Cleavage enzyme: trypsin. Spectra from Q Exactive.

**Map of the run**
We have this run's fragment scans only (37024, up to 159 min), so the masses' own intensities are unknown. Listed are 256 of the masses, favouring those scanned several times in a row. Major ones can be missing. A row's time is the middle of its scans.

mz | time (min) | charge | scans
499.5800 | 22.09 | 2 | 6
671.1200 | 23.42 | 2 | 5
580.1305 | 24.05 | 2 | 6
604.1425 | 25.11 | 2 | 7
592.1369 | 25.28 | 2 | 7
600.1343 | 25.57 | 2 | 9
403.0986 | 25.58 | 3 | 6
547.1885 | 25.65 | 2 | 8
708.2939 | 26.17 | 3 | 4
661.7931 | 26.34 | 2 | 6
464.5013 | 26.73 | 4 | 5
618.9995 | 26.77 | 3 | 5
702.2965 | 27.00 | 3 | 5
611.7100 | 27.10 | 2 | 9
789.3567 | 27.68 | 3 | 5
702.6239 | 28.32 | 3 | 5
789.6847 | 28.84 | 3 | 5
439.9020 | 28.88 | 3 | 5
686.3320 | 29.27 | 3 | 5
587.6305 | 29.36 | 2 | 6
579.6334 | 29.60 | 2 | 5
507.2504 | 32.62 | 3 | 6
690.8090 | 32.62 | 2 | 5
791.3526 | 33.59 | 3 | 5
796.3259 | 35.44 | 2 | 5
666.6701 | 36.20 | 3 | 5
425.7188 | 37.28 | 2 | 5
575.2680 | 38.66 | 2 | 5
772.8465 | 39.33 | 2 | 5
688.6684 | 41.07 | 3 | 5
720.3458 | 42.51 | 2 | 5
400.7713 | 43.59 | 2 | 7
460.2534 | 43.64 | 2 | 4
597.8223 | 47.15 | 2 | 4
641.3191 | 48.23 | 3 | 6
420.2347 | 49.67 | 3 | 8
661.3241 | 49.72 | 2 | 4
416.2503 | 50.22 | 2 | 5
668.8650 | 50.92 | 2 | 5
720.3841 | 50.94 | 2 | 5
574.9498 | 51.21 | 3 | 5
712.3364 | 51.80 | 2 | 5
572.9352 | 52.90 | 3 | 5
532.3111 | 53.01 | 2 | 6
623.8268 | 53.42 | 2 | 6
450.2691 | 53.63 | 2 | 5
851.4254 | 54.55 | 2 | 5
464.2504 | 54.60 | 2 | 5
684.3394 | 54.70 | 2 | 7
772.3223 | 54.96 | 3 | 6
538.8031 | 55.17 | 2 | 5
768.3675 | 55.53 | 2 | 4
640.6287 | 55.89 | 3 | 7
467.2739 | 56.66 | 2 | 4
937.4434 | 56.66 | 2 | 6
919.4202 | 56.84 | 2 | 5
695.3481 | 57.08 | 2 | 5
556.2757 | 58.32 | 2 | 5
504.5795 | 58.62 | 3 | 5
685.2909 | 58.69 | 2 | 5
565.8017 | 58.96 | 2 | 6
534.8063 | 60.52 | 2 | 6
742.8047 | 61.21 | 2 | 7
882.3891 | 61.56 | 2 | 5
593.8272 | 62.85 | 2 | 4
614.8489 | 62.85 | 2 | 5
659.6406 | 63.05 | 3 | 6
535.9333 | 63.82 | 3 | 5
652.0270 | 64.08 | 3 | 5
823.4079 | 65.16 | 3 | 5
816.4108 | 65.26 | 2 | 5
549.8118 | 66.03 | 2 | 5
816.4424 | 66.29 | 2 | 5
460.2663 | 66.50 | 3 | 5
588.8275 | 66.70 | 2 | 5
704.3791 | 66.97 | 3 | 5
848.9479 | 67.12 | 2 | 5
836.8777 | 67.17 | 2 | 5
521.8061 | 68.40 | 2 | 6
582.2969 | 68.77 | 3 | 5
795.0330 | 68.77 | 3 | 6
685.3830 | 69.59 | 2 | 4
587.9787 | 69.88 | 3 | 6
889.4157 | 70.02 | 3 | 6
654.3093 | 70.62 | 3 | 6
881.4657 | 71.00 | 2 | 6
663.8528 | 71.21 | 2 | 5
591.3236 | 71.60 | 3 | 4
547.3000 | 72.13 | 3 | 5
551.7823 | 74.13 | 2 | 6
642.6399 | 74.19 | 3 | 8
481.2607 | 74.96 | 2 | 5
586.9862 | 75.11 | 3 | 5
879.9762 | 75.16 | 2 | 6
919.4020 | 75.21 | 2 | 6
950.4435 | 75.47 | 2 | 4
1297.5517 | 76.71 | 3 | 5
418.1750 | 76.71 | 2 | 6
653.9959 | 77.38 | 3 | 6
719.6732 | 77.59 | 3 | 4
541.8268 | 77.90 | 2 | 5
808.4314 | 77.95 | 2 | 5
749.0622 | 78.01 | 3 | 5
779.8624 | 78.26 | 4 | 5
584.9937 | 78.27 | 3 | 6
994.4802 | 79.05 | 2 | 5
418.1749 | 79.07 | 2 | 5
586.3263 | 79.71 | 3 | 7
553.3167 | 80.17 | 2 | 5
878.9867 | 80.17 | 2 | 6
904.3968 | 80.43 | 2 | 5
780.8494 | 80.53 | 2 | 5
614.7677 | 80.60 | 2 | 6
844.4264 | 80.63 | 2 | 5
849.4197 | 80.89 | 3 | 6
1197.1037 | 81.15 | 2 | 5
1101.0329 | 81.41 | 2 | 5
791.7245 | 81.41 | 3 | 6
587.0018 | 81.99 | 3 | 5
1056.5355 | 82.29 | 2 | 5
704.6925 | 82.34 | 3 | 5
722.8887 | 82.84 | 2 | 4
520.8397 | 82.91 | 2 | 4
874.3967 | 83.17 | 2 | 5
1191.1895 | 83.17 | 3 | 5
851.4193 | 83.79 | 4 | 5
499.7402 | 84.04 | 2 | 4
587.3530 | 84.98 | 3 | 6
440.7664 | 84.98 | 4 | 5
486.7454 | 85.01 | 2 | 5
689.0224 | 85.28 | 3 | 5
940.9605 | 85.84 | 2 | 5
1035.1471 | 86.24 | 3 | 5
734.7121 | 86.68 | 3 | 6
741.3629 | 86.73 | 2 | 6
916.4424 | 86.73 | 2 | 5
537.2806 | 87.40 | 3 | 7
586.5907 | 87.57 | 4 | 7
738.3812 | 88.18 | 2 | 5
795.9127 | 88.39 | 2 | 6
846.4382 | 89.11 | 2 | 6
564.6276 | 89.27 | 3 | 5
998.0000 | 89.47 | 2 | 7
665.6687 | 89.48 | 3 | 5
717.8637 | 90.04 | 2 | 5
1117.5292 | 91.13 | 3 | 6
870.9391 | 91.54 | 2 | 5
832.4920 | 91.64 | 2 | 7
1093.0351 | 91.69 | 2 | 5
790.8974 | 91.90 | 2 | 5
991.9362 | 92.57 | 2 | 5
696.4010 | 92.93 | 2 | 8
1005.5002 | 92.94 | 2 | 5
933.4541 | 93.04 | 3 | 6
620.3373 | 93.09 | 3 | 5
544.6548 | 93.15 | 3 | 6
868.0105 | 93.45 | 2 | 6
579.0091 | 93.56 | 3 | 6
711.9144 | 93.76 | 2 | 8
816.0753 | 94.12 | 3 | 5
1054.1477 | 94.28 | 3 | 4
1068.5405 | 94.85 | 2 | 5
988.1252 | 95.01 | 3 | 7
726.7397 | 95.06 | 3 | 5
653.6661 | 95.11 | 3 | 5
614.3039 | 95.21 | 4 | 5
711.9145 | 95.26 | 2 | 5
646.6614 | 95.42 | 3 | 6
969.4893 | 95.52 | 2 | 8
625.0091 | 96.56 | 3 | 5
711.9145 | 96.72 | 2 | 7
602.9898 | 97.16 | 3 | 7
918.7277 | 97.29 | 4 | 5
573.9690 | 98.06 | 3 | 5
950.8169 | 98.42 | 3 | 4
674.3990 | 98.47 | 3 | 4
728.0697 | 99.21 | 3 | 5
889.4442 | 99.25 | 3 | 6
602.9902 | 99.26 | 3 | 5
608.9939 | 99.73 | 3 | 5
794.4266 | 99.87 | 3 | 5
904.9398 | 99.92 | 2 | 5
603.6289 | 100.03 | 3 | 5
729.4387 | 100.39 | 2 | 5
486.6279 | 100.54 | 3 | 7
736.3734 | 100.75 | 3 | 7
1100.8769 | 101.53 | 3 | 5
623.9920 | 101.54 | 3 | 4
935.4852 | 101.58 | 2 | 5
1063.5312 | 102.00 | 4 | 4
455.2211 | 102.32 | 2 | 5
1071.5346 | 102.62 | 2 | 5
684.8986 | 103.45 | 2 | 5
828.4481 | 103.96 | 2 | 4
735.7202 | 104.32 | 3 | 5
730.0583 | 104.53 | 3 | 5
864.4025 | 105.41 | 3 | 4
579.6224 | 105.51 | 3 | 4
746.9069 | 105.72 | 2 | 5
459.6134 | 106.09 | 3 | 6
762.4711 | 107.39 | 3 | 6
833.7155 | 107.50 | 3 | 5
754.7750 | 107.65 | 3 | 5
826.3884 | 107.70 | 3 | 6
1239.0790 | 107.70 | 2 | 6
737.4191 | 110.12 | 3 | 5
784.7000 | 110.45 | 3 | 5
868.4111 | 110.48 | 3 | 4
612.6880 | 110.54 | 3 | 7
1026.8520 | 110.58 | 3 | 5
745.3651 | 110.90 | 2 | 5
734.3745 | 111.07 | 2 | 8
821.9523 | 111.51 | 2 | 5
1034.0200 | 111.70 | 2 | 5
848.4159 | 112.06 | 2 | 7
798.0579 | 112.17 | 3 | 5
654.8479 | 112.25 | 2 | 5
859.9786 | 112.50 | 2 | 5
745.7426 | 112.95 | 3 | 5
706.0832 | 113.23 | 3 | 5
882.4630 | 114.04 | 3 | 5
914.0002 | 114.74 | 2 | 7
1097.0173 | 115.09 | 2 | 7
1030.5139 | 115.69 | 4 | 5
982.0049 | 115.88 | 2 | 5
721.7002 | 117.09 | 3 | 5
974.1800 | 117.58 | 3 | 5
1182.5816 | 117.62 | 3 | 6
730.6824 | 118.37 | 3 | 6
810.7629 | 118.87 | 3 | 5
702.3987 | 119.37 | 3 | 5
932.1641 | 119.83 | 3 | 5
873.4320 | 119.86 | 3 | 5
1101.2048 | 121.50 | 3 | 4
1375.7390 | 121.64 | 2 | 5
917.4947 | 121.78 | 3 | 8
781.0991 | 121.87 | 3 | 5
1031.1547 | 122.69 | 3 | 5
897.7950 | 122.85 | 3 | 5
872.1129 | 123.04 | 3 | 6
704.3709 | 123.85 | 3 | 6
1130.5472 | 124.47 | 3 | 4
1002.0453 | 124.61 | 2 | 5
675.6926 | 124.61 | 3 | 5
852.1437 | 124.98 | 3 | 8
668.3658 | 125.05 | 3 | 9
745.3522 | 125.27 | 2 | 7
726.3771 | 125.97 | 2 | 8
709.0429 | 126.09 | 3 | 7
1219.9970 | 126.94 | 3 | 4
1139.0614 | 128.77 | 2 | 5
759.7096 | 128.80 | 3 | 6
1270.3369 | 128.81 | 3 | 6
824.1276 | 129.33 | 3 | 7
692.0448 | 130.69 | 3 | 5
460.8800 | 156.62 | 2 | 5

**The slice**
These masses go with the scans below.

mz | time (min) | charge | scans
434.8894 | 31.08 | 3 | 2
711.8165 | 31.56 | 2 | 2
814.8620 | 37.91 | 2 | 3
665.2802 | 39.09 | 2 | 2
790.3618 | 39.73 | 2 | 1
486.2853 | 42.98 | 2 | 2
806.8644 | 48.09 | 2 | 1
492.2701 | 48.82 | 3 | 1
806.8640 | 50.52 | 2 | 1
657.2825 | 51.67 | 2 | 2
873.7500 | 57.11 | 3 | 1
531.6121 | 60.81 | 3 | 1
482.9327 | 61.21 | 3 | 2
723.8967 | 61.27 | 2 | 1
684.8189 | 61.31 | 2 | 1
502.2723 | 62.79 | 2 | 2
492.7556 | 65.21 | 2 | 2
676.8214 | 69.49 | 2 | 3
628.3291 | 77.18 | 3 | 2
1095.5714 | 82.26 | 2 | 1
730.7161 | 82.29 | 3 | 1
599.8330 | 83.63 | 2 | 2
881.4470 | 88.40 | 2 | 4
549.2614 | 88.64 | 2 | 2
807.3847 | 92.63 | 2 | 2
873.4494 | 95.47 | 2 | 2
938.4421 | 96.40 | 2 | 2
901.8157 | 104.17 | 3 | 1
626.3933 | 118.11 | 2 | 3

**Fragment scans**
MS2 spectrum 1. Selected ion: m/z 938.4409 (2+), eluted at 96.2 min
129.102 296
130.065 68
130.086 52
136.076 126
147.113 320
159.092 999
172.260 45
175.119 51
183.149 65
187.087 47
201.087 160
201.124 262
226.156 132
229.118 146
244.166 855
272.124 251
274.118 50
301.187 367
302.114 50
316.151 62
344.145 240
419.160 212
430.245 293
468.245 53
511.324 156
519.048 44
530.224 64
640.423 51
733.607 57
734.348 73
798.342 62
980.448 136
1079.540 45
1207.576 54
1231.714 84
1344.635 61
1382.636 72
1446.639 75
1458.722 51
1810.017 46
Candidate sequences: {"[Acetyl]-SAAM[Oxidation]LHESIWFDWPK": "99%"}
Ions assigned: 129.102 y1-H2O; 130.086 y1-NH3; 147.113 y1; 159.092 W immonium; 201.087 b2; 201.124 internal SI; 226.156 y2-H2O; 244.166 y2; 272.124 b3; 274.118 internal DW-CO; 302.114 internal DW; 419.160 b4; 430.245 y3; 468.245 b5-CH4SO; 734.348 b7-CH4SO; 798.342 b7; 980.448 b9-H2O; 1207.576 y9; 1344.635 y10; 1382.636 b12-CH4SO; 1446.639 b12
Another precursor seems to contribute: DIDWLSDIYLKPLPGK, 2+, precursor 937.01. Ions: 229.118 b2; 301.187 y3; 344.145 b3; 511.324 y5; 530.224 b4

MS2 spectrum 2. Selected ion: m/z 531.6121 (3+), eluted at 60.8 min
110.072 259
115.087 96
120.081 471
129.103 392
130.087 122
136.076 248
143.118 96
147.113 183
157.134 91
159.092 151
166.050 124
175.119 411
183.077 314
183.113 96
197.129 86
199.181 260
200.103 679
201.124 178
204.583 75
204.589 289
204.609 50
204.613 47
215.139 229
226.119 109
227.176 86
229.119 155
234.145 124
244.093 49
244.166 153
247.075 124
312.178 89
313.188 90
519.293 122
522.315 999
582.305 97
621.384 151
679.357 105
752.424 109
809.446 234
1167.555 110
Candidate sequences: {"AQILDDQGMVPLHR": "99%"}
Ions assigned: 110.072 H immonium; 175.119 y1; 183.077 b2-NH3; 197.129 internal VP; 199.181 internal IL-CO; 200.103 b2; 201.124 internal LD-CO; 227.176 internal IL; 229.119 internal LD; 244.093 internal DQ; 312.178 y2; 313.188 b3; 522.315 y4; 621.384 y5; 752.424 y6; 809.446 y7; 1167.555 y10

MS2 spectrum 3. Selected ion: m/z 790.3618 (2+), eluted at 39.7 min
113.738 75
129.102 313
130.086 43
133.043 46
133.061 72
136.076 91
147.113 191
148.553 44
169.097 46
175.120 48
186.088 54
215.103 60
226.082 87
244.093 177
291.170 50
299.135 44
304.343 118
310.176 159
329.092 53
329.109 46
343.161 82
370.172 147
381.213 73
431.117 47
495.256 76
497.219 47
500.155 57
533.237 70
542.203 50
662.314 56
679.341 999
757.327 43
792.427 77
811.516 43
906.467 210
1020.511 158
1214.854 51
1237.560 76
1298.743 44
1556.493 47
Candidate sequences: {"VDQGC[Carbamidomethyl]NGGLPSNAYK": "99%"}
Ions assigned: 129.102 y1-H2O; 130.086 y1-NH3; 133.043 C(cam) immonium; 136.076 Y immonium; 147.113 y1; 186.088 internal QG; 215.103 b2; 244.093 internal DQ; 299.135 internal PSN; 310.176 y2; 343.161 b3; 370.172 internal PSNA; 381.213 y3; 495.256 y4; 533.237 internal PSNAY; 542.203 b5-H2O; 662.314 y6-NH3; 679.341 y6; 792.427 y7; 906.467 y9; 1020.511 y10; 1237.560 y12

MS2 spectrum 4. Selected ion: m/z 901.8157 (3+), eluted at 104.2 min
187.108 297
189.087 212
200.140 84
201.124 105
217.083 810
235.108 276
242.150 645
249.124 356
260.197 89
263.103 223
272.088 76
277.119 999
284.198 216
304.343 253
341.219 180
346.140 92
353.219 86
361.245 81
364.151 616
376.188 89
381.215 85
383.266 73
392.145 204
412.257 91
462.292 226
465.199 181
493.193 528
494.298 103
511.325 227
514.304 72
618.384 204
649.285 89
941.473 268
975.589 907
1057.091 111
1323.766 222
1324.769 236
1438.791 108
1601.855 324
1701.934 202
Candidate sequences: {"TDFEVGILQVYDGYKPFIGVTTLK": "99%"}
Ions assigned: 189.087 a2; 201.124 internal VT; 217.083 b2; 235.108 internal DF-CO; 242.150 internal LQ; 249.124 internal FE-CO; 260.197 y2; 263.103 internal DF; 277.119 internal FE; 284.198 internal GIL; 341.219 internal LQV; 346.140 b3-H2O; 361.245 y3; 364.151 b3; 376.188 internal FEV; 383.266 internal VGIL; 392.145 internal DFE; 412.257 internal GILQ; 462.292 y4; 465.199 a4; 493.193 b4; 514.304 internal PFIGV; 618.384 y6; 649.285 b6; 975.589 y9; 1323.766 y12; 1324.769 y12 iso1; 1438.791 y13; 1601.855 y14

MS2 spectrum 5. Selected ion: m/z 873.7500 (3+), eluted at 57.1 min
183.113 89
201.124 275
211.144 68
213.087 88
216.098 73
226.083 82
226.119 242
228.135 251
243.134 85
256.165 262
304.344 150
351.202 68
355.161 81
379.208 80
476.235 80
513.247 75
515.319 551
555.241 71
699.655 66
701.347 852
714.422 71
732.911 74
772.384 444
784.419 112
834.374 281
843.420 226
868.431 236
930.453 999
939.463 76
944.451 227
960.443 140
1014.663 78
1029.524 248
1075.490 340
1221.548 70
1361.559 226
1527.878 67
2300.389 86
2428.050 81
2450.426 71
Candidate sequences: {"TAGPWQQVASSSSSSQVSAAPQEEAK as its M+1 isotope": "90%"}
Ions assigned: 201.124 y2-NH3; 216.098 internal SQ; 226.119 internal PQ; 228.135 internal QV; 355.161 internal PQE; 476.235 y4; 513.247 b5; 555.241 internal PQEEA; 701.347 y6; 772.384 y7; 843.420 y8; 868.431 b8; 930.453 y9; 939.463 b9; 1029.524 y10

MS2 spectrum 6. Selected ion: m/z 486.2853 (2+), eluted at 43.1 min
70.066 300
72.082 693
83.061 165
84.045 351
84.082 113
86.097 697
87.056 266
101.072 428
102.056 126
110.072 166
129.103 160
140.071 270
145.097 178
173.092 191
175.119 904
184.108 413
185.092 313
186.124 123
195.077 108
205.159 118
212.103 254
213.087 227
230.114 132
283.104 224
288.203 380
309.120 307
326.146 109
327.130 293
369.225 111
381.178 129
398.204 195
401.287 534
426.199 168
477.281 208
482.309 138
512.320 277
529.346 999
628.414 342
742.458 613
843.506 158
Candidate sequences: {"QTNVQLIR": "99%"}
Ions assigned: 72.082 V immonium; 84.045 Q-NH3 immonium; 86.097 L/I immonium; 87.056 N immonium; 101.072 a1; 175.119 y1; 212.103 b2-H2O; 213.087 b2-NH3; 230.114 b2; 288.203 y2; 326.146 b3-H2O; 327.130 b3-NH3; 401.287 y3; 426.199 b4-NH3; 477.281 prec-H2O(2+); 512.320 y4-NH3; 529.346 y4; 628.414 y5; 742.458 y6; 843.506 y7

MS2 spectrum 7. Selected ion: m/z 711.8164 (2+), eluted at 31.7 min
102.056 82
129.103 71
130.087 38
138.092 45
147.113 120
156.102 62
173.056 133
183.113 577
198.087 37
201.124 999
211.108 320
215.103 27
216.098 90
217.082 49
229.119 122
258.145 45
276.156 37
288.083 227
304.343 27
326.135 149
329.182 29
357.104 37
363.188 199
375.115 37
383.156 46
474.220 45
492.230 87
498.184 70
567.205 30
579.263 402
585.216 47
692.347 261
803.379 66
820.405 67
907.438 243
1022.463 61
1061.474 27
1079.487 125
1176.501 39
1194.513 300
Candidate sequences: {"EVDGDSQLSESEK": "99%"}
Ions assigned: 102.056 a1; 129.103 y1-H2O; 130.087 y1-NH3; 147.113 y1; 173.056 internal DG; 198.087 internal SQ-H2O; 201.124 a2; 211.108 b2-H2O; 215.103 internal VD; 216.098 internal SQ; 217.082 internal SE; 229.119 b2; 258.145 y2-H2O; 276.156 y2; 288.083 internal DGD; 326.135 b3-H2O; 329.182 internal SQL; 363.188 y3; 375.115 internal DGDS; 383.156 b4-H2O; 474.220 y4-H2O; 492.230 y4; 498.184 b5-H2O; 579.263 y5; 585.216 b6-H2O; 692.347 y6; 803.379 y7-NH3; 820.405 y7; 907.438 y8; 1022.463 y9; 1061.474 y10-H2O; 1079.487 y10; 1176.501 y11-H2O; 1194.513 y11

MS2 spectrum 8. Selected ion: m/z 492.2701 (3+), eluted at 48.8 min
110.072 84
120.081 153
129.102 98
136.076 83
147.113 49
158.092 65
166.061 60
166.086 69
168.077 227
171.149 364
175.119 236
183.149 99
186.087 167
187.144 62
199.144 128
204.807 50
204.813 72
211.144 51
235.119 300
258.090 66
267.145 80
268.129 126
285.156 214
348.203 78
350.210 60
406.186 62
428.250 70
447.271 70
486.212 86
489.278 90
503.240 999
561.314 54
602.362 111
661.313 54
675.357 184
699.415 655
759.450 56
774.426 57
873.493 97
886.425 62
Candidate sequences: {"VVPHLVNNVPC[Carbamidomethyl]AR": "99%"}
Ions assigned: 110.072 H immonium; 158.092 y1-NH3; 171.149 a2; 175.119 y1; 199.144 b2; 348.203 internal PHL; 406.186 y3; 447.271 internal VPHL; 486.212 y4-NH3; 503.240 y4; 561.314 internal PHLVN; 675.357 internal PHLVNN; 759.450 b7; 873.493 b8

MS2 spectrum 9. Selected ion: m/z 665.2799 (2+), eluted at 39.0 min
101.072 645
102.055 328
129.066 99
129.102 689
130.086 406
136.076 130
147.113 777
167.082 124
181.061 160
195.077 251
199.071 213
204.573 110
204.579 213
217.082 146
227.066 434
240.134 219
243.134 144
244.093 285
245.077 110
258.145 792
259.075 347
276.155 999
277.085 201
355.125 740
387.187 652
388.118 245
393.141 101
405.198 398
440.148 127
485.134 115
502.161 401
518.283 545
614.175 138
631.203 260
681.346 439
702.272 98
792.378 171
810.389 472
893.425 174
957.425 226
Candidate sequences: {"EDQM[Oxidation]EYLEEK": "99%"}
Ions assigned: 101.072 Q immonium; 102.055 a1; 129.102 y1-H2O; 130.086 y1-NH3; 136.076 Y immonium; 147.113 y1; 217.082 a2; 227.066 b2-H2O; 243.134 internal LE; 244.093 internal DQ; 245.077 b2; 258.145 y2-H2O; 259.075 internal M[Oxidation]E-H2O; 276.155 y2; 277.085 internal M[Oxidation]E; 355.125 b3-H2O; 387.187 y3-H2O; 405.198 y3; 440.148 internal M[Oxidation]EY; 502.161 b4-H2O; 518.283 y4; 631.203 b5-H2O; 681.346 y5; 792.378 y6-H2O; 810.389 y6; 893.425 y7-CH4SO; 957.425 y7

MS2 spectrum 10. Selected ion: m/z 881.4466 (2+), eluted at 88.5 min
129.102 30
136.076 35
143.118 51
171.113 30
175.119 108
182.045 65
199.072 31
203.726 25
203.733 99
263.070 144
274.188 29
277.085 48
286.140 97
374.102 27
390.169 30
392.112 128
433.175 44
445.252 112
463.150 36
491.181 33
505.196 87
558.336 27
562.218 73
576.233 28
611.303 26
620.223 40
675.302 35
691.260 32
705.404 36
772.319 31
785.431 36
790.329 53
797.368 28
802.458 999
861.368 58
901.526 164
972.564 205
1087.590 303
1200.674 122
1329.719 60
Candidate sequences: {"AVDM[Oxidation]ELDAVPFLGNVR": "99%"}
Ions assigned: 143.118 a2; 171.113 b2; 175.119 y1; 263.070 internal DM[Oxidation]; 274.188 y2; 277.085 internal M[Oxidation]E; 286.140 b3; 374.102 internal DM[Oxidation]E-H2O; 390.169 internal M[Oxidation]EL; 392.112 internal DM[Oxidation]E; 433.175 b4; 445.252 y4; 491.181 internal VDM[Oxidation]E; 505.196 internal DM[Oxidation]EL; 558.336 y5; 562.218 b5; 611.303 b6-CH4SO; 675.302 b6; 705.404 y6; 772.319 b7-H2O; 785.431 y7-NH3; 790.329 b7; 797.368 b8-CH4SO; 802.458 y7; 861.368 b8; 901.526 y8; 972.564 y9; 1087.590 y10; 1200.674 y11; 1329.719 y12

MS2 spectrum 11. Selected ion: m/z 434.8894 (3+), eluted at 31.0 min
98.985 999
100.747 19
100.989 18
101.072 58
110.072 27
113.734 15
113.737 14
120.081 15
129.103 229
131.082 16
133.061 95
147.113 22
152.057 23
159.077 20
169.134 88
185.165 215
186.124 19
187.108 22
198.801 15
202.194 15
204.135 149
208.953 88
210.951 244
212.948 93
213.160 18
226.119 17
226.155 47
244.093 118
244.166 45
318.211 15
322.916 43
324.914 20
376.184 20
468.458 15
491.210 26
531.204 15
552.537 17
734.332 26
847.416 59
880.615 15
Candidate sequences: {"LVDQIDKDGDGK": "99%"}
Ions assigned: 101.072 Q immonium; 129.103 y1-H2O; 147.113 y1; 185.165 a2; 186.124 y2-H2O; 187.108 y2-NH3; 204.135 y2; 213.160 b2; 376.184 y4; 491.210 y5; 734.332 y7; 847.416 y8

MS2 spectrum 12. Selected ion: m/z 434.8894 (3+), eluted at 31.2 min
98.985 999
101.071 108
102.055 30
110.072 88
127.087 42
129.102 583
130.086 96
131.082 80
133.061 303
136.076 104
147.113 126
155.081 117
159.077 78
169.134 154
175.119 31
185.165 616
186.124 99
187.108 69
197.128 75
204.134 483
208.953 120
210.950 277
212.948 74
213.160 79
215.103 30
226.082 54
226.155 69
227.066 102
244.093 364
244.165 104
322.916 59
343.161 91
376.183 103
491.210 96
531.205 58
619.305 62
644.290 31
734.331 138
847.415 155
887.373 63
The same precursor as scan 11 and at about the same time. Shared peaks include that scan's b2, y1, y2, y4, y5, y7 and y8.
Candidate sequences: {"LVDQIDKDGDGK": "99%"}
Ions assigned: 101.071 Q immonium; 129.102 y1-H2O; 130.086 y1-NH3; 147.113 y1; 185.165 a2; 186.124 y2-H2O; 187.108 y2-NH3; 204.134 y2; 213.160 b2; 343.161 internal VDQ; 376.183 y4; 491.210 y5; 619.305 y6; 734.331 y7; 847.415 y8

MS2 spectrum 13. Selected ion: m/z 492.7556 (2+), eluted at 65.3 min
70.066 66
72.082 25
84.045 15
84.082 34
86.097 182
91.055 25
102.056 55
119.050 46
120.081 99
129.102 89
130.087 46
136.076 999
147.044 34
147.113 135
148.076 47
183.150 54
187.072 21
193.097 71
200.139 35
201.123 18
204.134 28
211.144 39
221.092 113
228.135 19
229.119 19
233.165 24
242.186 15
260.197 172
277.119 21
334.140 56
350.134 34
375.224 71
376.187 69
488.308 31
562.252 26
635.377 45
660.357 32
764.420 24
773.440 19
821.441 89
Candidate sequences: {"YGEFIDIK": "99%"}
Ions assigned: 84.045 E-H2O immonium; 84.082 K-NH3 immonium; 86.097 L/I immonium; 102.056 E immonium; 120.081 F immonium; 129.102 y1-H2O; 130.087 y1-NH3; 136.076 Y immonium; 147.113 y1; 187.072 internal GE; 193.097 a2; 201.123 internal ID-CO; 221.092 b2; 229.119 internal ID; 242.186 y2-H2O; 260.197 y2; 277.119 internal EF; 334.140 internal GEF; 350.134 b3; 375.224 y3; 376.187 internal FID; 488.308 y4; 635.377 y5; 764.420 y6; 821.441 y7

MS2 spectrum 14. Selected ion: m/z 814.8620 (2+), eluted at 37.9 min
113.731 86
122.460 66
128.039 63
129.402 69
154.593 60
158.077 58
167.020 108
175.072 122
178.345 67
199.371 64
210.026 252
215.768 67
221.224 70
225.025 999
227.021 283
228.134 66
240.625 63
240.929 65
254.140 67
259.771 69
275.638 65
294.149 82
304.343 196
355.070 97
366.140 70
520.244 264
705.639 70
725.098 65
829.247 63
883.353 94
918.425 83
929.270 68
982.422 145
Candidate sequences: {"SSSTGGGLVDM[Oxidation]TPEM[Oxidation]K": "90%"}
Ions assigned: 175.072 b2; 294.149 y2; 520.244 y4; 883.353 y7; 918.425 y8-CH4SO; 982.422 y8

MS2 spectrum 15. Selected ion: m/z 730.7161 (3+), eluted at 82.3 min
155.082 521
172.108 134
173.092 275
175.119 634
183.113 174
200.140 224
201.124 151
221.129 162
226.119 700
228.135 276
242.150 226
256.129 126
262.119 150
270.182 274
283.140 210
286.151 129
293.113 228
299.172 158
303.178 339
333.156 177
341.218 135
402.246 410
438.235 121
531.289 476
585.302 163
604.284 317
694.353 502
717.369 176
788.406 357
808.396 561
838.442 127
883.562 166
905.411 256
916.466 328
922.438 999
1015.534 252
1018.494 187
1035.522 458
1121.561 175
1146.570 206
Candidate sequences: {"VGLAFNALSGPQLNNYEVQR": "99%"}
Ions assigned: 155.082 internal GP; 175.119 y1; 183.113 internal LS-H2O; 200.140 internal LN-CO; 201.124 internal LS; 226.119 internal PQ; 228.135 internal LN; 242.150 internal QL; 262.119 internal FN; 270.182 b3; 283.140 internal GPQ; 286.151 y2-NH3; 293.113 internal YE; 299.172 internal NAL; 303.178 y2; 333.156 internal AFN; 341.218 b4; 402.246 y3; 531.289 y4; 585.302 b6-NH3; 694.353 y5; 808.396 y6; 905.411 y7-NH3; 916.466 y16-H2O(2+); 922.438 y7; 1018.494 y8-NH3; 1035.522 y8

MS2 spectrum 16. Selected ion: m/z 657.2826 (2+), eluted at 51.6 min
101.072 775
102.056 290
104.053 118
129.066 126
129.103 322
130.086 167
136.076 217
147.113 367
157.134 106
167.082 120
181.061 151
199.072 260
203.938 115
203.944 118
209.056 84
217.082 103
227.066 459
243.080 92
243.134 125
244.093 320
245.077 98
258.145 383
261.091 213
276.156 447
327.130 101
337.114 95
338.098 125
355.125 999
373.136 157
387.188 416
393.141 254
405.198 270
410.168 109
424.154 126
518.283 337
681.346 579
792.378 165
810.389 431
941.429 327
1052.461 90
Against scan 9, the neutral mass is about 15.99 Da lighter. Recurring here: that scan's b2, y1, y2, y3, y4, y5 and y6. Shifted by that mass: that scan's y7 to 941.429.
Candidate sequences: {"EDQMEYLEEK": "99%"}
Ions assigned: 101.072 Q immonium; 102.056 a1; 104.053 M immonium; 129.103 y1-H2O; 130.086 y1-NH3; 136.076 Y immonium; 147.113 y1; 217.082 a2; 227.066 b2-H2O; 243.080 internal ME-H2O; 243.134 internal LE; 244.093 internal DQ; 245.077 b2; 258.145 y2-H2O; 261.091 internal ME; 276.156 y2; 355.125 b3-H2O; 373.136 b3; 387.188 y3-H2O; 405.198 y3; 424.154 internal MEY; 518.283 y4; 681.346 y5; 792.378 y6-H2O; 810.389 y6; 941.429 y7; 1052.461 y8-NH3

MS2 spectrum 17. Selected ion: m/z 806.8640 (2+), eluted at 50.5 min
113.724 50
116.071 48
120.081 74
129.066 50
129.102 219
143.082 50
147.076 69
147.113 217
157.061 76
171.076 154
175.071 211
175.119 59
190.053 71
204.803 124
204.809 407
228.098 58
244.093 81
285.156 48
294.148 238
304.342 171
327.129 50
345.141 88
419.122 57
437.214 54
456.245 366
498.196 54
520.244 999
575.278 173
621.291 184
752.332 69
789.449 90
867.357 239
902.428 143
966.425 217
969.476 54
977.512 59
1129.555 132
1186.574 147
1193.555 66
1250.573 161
Compared with scan 14, this peptide measures about 16.00 Da lighter. Recurring here: that scan's b2, y2 and y4. Moved by the same mass: that scan's y7 to 867.357, y8 to 966.425.
Candidate sequences: {"SSSTGGGLVDMTPEM[Oxidation]K": "99%"}
Ions assigned: 129.102 y1-H2O; 147.076 a2; 147.113 y1; 157.061 b2-H2O; 175.071 b2; 244.093 b3-H2O; 285.156 internal GGGL; 294.148 y2; 345.141 b4-H2O; 456.245 y4-CH4SO; 520.244 y4; 621.291 y5; 752.332 y6; 867.357 y7; 902.428 y8-CH4SO; 966.425 y8; 1129.555 y11-CH4SO; 1186.574 y12-CH4SO; 1193.555 y11; 1250.573 y12

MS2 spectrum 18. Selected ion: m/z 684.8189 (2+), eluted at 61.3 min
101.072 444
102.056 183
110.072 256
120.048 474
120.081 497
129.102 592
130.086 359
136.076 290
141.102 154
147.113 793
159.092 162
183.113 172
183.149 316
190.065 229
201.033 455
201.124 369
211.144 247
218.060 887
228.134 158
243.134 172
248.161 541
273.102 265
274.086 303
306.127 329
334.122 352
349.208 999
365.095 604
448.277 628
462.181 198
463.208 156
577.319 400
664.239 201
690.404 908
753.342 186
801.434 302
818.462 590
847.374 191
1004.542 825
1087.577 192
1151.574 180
Candidate sequences: {"GC[Carbamidomethyl]M[Oxidation]WQLEVTTK": "99%"}
Ions assigned: 101.072 Q immonium; 102.056 E immonium; 129.102 y1-H2O; 130.086 y1-NH3; 147.113 y1; 159.092 W immonium; 183.113 internal VT-H2O; 190.065 a2; 201.124 internal VT; 218.060 b2; 243.134 internal LE; 248.161 y2; 306.127 internal M[Oxidation]W-CO; 334.122 internal M[Oxidation]W; 349.208 y3; 365.095 b3; 448.277 y4; 462.181 internal M[Oxidation]WQ; 577.319 y5; 690.404 y6; 801.434 y7-NH3; 818.462 y7; 1004.542 y8; 1087.577 y9-CH4SO; 1151.574 y9

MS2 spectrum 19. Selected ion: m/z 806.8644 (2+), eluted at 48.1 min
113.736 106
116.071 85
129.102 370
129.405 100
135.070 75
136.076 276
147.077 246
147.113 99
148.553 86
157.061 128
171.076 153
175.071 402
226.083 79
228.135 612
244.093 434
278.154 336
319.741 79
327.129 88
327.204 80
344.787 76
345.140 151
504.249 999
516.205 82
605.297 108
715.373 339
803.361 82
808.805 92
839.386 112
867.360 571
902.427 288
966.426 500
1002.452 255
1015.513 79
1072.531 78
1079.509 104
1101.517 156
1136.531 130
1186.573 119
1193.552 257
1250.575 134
The same precursor as scan 17, but 2 min earlier. A modification may sit on another residue here, which would move the fragments between the two sites. Recurring here: scan 17's b2, y1, y7, y8, y11 and y12.
Candidate sequences: {"SSSTGGGLVDM[Oxidation]TPEMK": "99%"}
Ions assigned: 129.102 y1-H2O; 147.077 a2; 147.113 y1; 157.061 b2-H2O; 175.071 b2; 228.135 internal GGL; 244.093 b3-H2O; 278.154 y2; 327.204 internal GGLV; 345.140 b4-H2O; 504.249 y4; 516.205 b7-H2O; 605.297 y5; 803.361 y7-CH4SO; 867.360 y7; 902.427 y8-CH4SO; 966.426 y8; 1015.513 y9-CH4SO; 1072.531 y10-CH4SO; 1079.509 y9; 1136.531 y10; 1186.573 y12-CH4SO; 1193.552 y11; 1250.575 y12

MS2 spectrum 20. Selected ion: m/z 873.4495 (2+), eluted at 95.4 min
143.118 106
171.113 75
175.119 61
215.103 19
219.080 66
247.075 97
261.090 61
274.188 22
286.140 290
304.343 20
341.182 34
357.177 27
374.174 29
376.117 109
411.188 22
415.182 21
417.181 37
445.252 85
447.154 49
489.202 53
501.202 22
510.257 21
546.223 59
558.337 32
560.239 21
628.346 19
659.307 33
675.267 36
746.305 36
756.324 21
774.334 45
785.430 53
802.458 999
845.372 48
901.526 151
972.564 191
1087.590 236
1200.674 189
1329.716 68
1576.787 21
Compared with scan 10, this peptide measures about 15.99 Da lighter. Shared peaks include that scan's y4, y5, y7, y8, y9, y10, y11 and y12. Moved by the same mass: scan 10's b4 to 417.181, b5 to 546.223, b6 to 659.307, b7 to 774.334, b8 to 845.372.
Candidate sequences: {"AVDMELDAVPFLGNVR": "99%"}
Ions assigned: 143.118 a2; 171.113 b2; 175.119 y1; 215.103 internal VD; 219.080 internal DM-CO; 247.075 internal DM; 261.090 internal ME; 274.188 y2; 286.140 b3; 374.174 internal MEL; 376.117 internal DME; 417.181 b4; 445.252 y4; 489.202 internal DMEL; 546.223 b5; 558.337 y5; 628.346 internal PFLGNV; 659.307 b6; 756.324 b7-H2O; 774.334 b7; 785.430 y7-NH3; 802.458 y7; 845.372 b8; 901.526 y8; 972.564 y9; 1087.590 y10; 1200.674 y11; 1329.716 y12

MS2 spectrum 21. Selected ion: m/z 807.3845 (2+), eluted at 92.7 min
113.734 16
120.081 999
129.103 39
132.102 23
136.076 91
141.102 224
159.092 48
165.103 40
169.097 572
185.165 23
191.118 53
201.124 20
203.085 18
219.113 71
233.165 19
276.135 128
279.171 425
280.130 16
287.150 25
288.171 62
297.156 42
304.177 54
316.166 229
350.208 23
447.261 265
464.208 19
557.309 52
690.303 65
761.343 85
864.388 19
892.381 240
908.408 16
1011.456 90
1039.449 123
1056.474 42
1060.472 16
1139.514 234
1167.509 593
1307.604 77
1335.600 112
Candidate sequences: {"FRC[Carbamidomethyl]PEAMFQPAFL": "99%"}
Ions assigned: 120.081 F immonium; 132.102 y1; 141.102 internal PA-CO; 169.097 internal PA; 191.118 internal AF-CO; 203.085 internal AM; 219.113 internal AF; 276.135 internal FQ; 279.171 y2; 287.150 b2-NH3; 297.156 internal QPA; 304.177 b2; 316.166 internal PAF; 350.208 y3; 447.261 y4; 464.208 b3; 690.303 b5; 761.343 b6; 864.388 a7; 892.381 b7; 1011.456 a8; 1039.449 b8; 1139.514 a9; 1167.509 b9; 1307.604 a11; 1335.600 b11

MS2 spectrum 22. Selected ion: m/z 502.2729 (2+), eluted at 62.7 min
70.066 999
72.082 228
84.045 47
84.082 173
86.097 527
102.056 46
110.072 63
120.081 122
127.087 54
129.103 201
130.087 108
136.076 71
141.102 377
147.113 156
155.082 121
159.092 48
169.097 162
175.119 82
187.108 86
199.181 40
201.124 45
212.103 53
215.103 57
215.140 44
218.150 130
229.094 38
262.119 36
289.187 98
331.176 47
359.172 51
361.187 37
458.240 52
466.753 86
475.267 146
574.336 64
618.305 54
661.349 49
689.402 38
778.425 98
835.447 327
Candidate sequences: {"APGGFVWAAK": "99%"}
Ions assigned: 70.066 P immonium; 72.082 V immonium; 84.082 K-NH3 immonium; 120.081 F immonium; 127.087 internal PG-CO; 129.103 y1-H2O; 130.087 y1-NH3; 141.102 a2; 147.113 y1; 155.082 internal PG; 159.092 W immonium; 169.097 b2; 201.124 y2-NH3; 212.103 internal PGG; 218.150 y2; 262.119 internal GGF; 289.187 y3; 359.172 internal PGGF; 361.187 internal GGFV; 458.240 y4-NH3; 466.753 y9(2+); 475.267 y4; 574.336 y5; 778.425 y7; 835.447 y8

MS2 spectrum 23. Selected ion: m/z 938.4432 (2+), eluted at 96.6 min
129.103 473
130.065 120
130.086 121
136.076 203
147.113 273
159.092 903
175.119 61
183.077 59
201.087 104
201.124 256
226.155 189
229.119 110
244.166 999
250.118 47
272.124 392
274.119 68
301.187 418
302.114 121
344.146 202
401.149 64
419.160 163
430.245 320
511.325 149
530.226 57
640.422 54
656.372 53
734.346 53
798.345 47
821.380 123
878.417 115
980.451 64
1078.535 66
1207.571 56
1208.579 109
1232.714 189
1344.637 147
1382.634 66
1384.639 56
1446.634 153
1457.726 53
Same precursor as scan 1 and at about the same time. Recurring here: that scan's b4, b7, b12, y1, y2, y3, y9 and y10.
Candidate sequences: {"[Acetyl]-SAAM[Oxidation]LHESIWFDWPK": "99%"}
Ions assigned: 129.103 y1-H2O; 130.086 y1-NH3; 147.113 y1; 159.092 W immonium; 183.077 b2-H2O; 201.087 b2; 201.124 internal SI; 226.155 y2-H2O; 244.166 y2; 272.124 b3; 274.119 internal DW-CO; 302.114 internal DW; 401.149 b4-H2O; 419.160 b4; 430.245 y3; 734.346 b7-CH4SO; 798.345 b7; 821.380 b8-CH4SO; 878.417 y6; 980.451 b9-H2O; 1078.535 y8; 1207.571 y9; 1344.637 y10; 1382.634 b12-CH4SO; 1446.634 b12; 1457.726 y11
Another precursor seems to contribute: DIDWLSDIYLKPLPGK, 2+, precursor 937.01. Ions: 229.119 b2; 301.187 y3; 344.146 b3; 511.325 y5; 530.226 b4

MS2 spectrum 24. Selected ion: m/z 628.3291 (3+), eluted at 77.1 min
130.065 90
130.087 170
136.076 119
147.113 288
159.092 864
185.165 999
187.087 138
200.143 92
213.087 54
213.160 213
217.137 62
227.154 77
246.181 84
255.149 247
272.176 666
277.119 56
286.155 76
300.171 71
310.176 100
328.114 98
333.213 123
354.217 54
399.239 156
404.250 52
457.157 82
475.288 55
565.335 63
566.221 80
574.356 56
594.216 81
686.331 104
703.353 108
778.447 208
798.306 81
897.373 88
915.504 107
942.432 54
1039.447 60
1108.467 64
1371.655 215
Candidate sequences: {"LVWIPDDEHGFVAASVK": "99%"}
Ions assigned: 130.087 y1-NH3; 147.113 y1; 159.092 W immonium; 185.165 a2; 213.087 internal PD; 213.160 b2; 246.181 y2; 272.176 internal WI-CO; 286.155 internal VW; 300.171 internal WI; 328.114 internal PDD; 333.213 y3; 399.239 b3; 404.250 y4; 457.157 internal PDDE; 475.288 y5; 574.356 y6; 594.216 internal PDDEH; 686.331 y13(2+); 778.447 y8; 915.504 y9; 1371.655 y13

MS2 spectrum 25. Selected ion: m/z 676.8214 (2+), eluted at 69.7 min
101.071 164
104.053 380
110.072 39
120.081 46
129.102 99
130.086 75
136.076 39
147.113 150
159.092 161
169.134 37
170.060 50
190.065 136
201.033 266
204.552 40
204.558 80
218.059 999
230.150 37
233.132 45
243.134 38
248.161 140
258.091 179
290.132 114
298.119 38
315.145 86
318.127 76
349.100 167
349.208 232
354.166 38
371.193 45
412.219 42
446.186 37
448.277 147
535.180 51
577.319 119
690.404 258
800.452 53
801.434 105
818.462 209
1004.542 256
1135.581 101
Compared with scan 18, this peptide measures about 15.99 Da lighter. The peaks in common include that scan's y1, y2, y3, y4, y5, y6, y7 and y8. Moved by the same mass: scan 18's b3 to 349.100, y9 to 1135.581.
Candidate sequences: {"GC[Carbamidomethyl]MWQLEVTTK": "99%"}
Ions assigned: 101.071 Q immonium; 104.053 M immonium; 129.102 y1-H2O; 130.086 y1-NH3; 147.113 y1; 159.092 W immonium; 190.065 a2; 218.059 b2; 230.150 y2-H2O; 243.134 internal LE; 248.161 y2; 290.132 internal MW-CO; 315.145 internal WQ; 318.127 internal MW; 349.100 b3; 349.208 y3; 371.193 internal QLE; 446.186 internal MWQ; 448.277 y4; 535.180 b4; 577.319 y5; 690.404 y6; 800.452 y7-H2O; 801.434 y7-NH3; 818.462 y7; 1004.542 y8; 1135.581 y9

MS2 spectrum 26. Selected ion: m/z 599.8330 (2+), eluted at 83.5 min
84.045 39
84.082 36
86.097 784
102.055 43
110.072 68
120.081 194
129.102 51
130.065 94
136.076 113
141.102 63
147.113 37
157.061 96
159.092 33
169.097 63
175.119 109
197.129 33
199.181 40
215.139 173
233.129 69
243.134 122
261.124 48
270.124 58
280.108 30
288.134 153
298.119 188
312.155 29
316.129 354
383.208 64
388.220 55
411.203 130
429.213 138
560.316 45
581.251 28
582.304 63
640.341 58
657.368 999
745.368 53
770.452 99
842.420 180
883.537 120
Candidate sequences: {"EWLIPGLSQR": "99%"}
Ions assigned: 84.045 E-H2O immonium; 86.097 L/I immonium; 102.055 a1; 159.092 W immonium; 175.119 y1; 288.134 a2; 298.119 b2-H2O; 316.129 b2; 411.203 b3-H2O; 429.213 b3; 560.316 y5; 640.341 y6-NH3; 657.368 y6; 770.452 y7; 883.537 y8

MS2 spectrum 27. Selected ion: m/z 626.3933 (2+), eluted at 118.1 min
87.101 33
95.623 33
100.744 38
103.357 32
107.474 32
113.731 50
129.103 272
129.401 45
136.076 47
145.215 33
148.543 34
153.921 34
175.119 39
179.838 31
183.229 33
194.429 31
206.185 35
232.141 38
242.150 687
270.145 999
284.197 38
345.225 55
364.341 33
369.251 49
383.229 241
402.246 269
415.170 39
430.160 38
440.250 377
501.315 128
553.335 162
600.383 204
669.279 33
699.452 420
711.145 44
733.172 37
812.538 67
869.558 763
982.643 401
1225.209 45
Candidate sequences: {"[Acetyl]-AGVIGIVVVGLGR": "99%"}
Ions assigned: 175.119 y1; 232.141 y2; 242.150 a3; 270.145 b3; 284.197 internal IGI; 345.225 y3; 369.251 internal GIVV; 383.229 b4; 402.246 y4; 440.250 b5; 501.315 y5; 553.335 b6; 600.383 y6; 699.452 y7; 812.538 y8; 869.558 y9; 982.643 y10

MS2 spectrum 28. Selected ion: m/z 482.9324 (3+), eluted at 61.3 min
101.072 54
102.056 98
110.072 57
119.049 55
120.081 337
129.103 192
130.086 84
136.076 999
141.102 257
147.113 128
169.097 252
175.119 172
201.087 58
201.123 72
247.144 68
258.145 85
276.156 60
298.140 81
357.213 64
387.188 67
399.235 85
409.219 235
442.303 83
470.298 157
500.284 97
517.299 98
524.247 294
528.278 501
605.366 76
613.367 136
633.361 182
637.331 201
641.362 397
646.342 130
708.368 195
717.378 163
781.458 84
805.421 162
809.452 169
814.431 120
Candidate sequences: {"KLDLYPAELQEK": "99%"}
Ions assigned: 101.072 Q immonium; 102.056 E immonium; 129.103 y1-H2O; 130.086 y1-NH3; 136.076 Y immonium; 147.113 y1; 258.145 y2-H2O; 276.156 y2; 298.140 internal PAE; 357.213 b3; 387.188 y3-NH3; 442.303 a4; 470.298 b4; 517.299 y4; 605.366 a5; 633.361 b5; 646.342 y5; 717.378 y6; 814.431 y7

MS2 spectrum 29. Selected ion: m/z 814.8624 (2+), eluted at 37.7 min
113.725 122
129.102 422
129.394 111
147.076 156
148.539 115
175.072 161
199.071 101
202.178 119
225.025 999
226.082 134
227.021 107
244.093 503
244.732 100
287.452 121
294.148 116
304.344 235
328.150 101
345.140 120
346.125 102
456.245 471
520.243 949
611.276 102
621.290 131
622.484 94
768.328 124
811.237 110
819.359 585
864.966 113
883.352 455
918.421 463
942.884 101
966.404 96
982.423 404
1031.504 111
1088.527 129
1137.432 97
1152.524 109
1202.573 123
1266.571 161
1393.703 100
Same precursor as scan 14 and at about the same time. The peaks in common include scan 14's b2, y2, y4, y7 and y8.
Candidate sequences: {"SSSTGGGLVDM[Oxidation]TPEM[Oxidation]K": "99%"}
Ions assigned: 129.102 y1-H2O; 147.076 a2; 175.072 b2; 244.093 b3-H2O; 294.148 y2; 328.150 internal TPE; 345.140 b4-H2O; 456.245 y4-CH4SO; 520.243 y4; 621.290 y5; 768.328 y6; 819.359 y7-CH4SO; 883.352 y7; 918.421 y8-CH4SO; 982.423 y8; 1031.504 y9-CH4SO; 1088.527 y10-CH4SO; 1152.524 y10; 1202.573 y12-CH4SO; 1266.571 y12

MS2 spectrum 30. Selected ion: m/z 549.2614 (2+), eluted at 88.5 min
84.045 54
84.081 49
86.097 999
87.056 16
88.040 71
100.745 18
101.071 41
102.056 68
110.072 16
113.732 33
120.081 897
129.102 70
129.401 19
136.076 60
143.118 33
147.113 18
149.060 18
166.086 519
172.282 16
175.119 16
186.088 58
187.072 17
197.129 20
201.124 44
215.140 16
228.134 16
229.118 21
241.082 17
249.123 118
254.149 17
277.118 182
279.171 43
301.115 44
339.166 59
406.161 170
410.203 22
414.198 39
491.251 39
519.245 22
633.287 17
Candidate sequences: {"FEEINADLF": "90%", "FEELNADLF": "5%"}
Ions assigned (first sequence): 84.045 E-H2O immonium; 86.097 L/I immonium; 87.056 N immonium; 88.040 D immonium; 102.056 E immonium; 120.081 F immonium; 166.086 y1; 186.088 internal NA; 187.072 internal AD; 201.124 internal DL-CO; 228.134 internal IN; 229.118 internal DL; 249.123 a2; 277.118 b2; 279.171 y2; 301.115 internal NAD; 406.161 b3; 414.198 internal INAD; 491.251 a4; 519.245 b4; 633.287 b5

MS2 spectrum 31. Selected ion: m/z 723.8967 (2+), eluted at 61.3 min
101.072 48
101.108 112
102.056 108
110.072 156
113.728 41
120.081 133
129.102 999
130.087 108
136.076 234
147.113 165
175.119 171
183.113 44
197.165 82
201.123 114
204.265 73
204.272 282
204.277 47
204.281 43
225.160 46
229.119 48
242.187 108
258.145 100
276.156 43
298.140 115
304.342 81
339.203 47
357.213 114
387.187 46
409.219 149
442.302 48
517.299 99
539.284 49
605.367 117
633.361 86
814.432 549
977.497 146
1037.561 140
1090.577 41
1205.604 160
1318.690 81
Same neutral mass as scan 28, at another charge and at about the same time. Recurring here: that scan's b3, b5, y1, y2, y4 and y7.
Candidate sequences: {"KLDLYPAELQEK": "99%"}
Ions assigned: 101.072 Q immonium; 101.108 a1; 102.056 E immonium; 129.102 y1-H2O; 130.087 y1-NH3; 136.076 Y immonium; 147.113 y1; 201.123 internal LD-CO; 225.160 b2-NH3; 229.119 internal LD; 242.187 b2; 258.145 y2-H2O; 276.156 y2; 298.140 internal PAE; 339.203 b3-H2O; 357.213 b3; 387.187 y3-NH3; 517.299 y4; 539.284 internal PAELQ; 605.367 a5; 633.361 b5; 814.432 y7; 977.497 y8; 1090.577 y9; 1205.604 y10; 1318.690 y11

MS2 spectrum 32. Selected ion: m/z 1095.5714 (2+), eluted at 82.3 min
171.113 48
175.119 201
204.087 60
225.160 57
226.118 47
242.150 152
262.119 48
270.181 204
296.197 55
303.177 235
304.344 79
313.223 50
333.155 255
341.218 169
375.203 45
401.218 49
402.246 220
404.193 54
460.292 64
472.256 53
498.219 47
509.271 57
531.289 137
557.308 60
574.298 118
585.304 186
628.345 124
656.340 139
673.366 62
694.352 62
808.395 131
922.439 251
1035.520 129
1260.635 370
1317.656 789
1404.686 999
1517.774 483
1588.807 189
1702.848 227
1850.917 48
The same neutral mass as scan 15, at another charge and at about the same time. Shared peaks include that scan's y1, y2, y3, y4, y5, y6, y7 and y8.
Candidate sequences: {"VGLAFNALSGPQLNNYEVQR": "99%"}
Ions assigned: 171.113 internal GL; 175.119 y1; 226.118 internal PQ; 242.150 internal QL; 262.119 internal FN; 270.181 b3; 303.177 y2; 313.223 a4; 333.155 internal AFN; 341.218 b4; 402.246 y3; 404.193 internal AFNA; 531.289 y4; 585.304 b6-NH3; 656.340 b7-NH3; 673.366 b7; 694.352 y5; 808.395 y6; 922.439 y7; 1035.520 y8; 1260.635 y10; 1317.656 y11; 1404.686 y12; 1517.774 y13; 1588.807 y14; 1702.848 y15

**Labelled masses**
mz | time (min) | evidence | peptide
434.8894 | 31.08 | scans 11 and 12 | LVDQIDKDGDGK
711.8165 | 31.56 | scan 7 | EVDGDSQLSESEK
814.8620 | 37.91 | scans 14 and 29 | SSSTGGGLVDM[Oxidation]TPEM[Oxidation]K
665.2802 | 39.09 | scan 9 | EDQM[Oxidation]EYLEEK
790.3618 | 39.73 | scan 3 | VDQGC[Carbamidomethyl]NGGLPSNAYK
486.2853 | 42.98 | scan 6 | QTNVQLIR
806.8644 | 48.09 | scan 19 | SSSTGGGLVDM[Oxidation]TPEMK
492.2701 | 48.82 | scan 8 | VVPHLVNNVPC[Carbamidomethyl]AR
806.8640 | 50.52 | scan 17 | SSSTGGGLVDMTPEM[Oxidation]K
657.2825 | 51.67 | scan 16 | EDQMEYLEEK
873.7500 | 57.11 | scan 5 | TAGPWQQVASSSSSSQVSAAPQEEAK as its M+1 isotope
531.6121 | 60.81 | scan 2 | AQILDDQGMVPLHR
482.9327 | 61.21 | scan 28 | KLDLYPAELQEK
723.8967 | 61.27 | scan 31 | KLDLYPAELQEK
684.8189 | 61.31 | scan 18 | GC[Carbamidomethyl]M[Oxidation]WQLEVTTK
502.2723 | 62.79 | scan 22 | APGGFVWAAK
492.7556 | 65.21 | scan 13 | YGEFIDIK
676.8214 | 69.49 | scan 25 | GC[Carbamidomethyl]MWQLEVTTK
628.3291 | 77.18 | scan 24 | LVWIPDDEHGFVAASVK
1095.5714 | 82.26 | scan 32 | VGLAFNALSGPQLNNYEVQR
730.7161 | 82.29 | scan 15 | VGLAFNALSGPQLNNYEVQR
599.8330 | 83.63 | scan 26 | EWLIPGLSQR
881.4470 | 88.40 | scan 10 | AVDM[Oxidation]ELDAVPFLGNVR
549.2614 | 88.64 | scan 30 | FEEINADLF
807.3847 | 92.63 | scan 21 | FRC[Carbamidomethyl]PEAMFQPAFL
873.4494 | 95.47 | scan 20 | AVDMELDAVPFLGNVR
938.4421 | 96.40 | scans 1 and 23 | [Acetyl]-SAAM[Oxidation]LHESIWFDWPK
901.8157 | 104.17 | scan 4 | TDFEVGILQVYDGYKPFIGVTTLK
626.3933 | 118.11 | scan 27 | [Acetyl]-AGVIGIVVVGLGR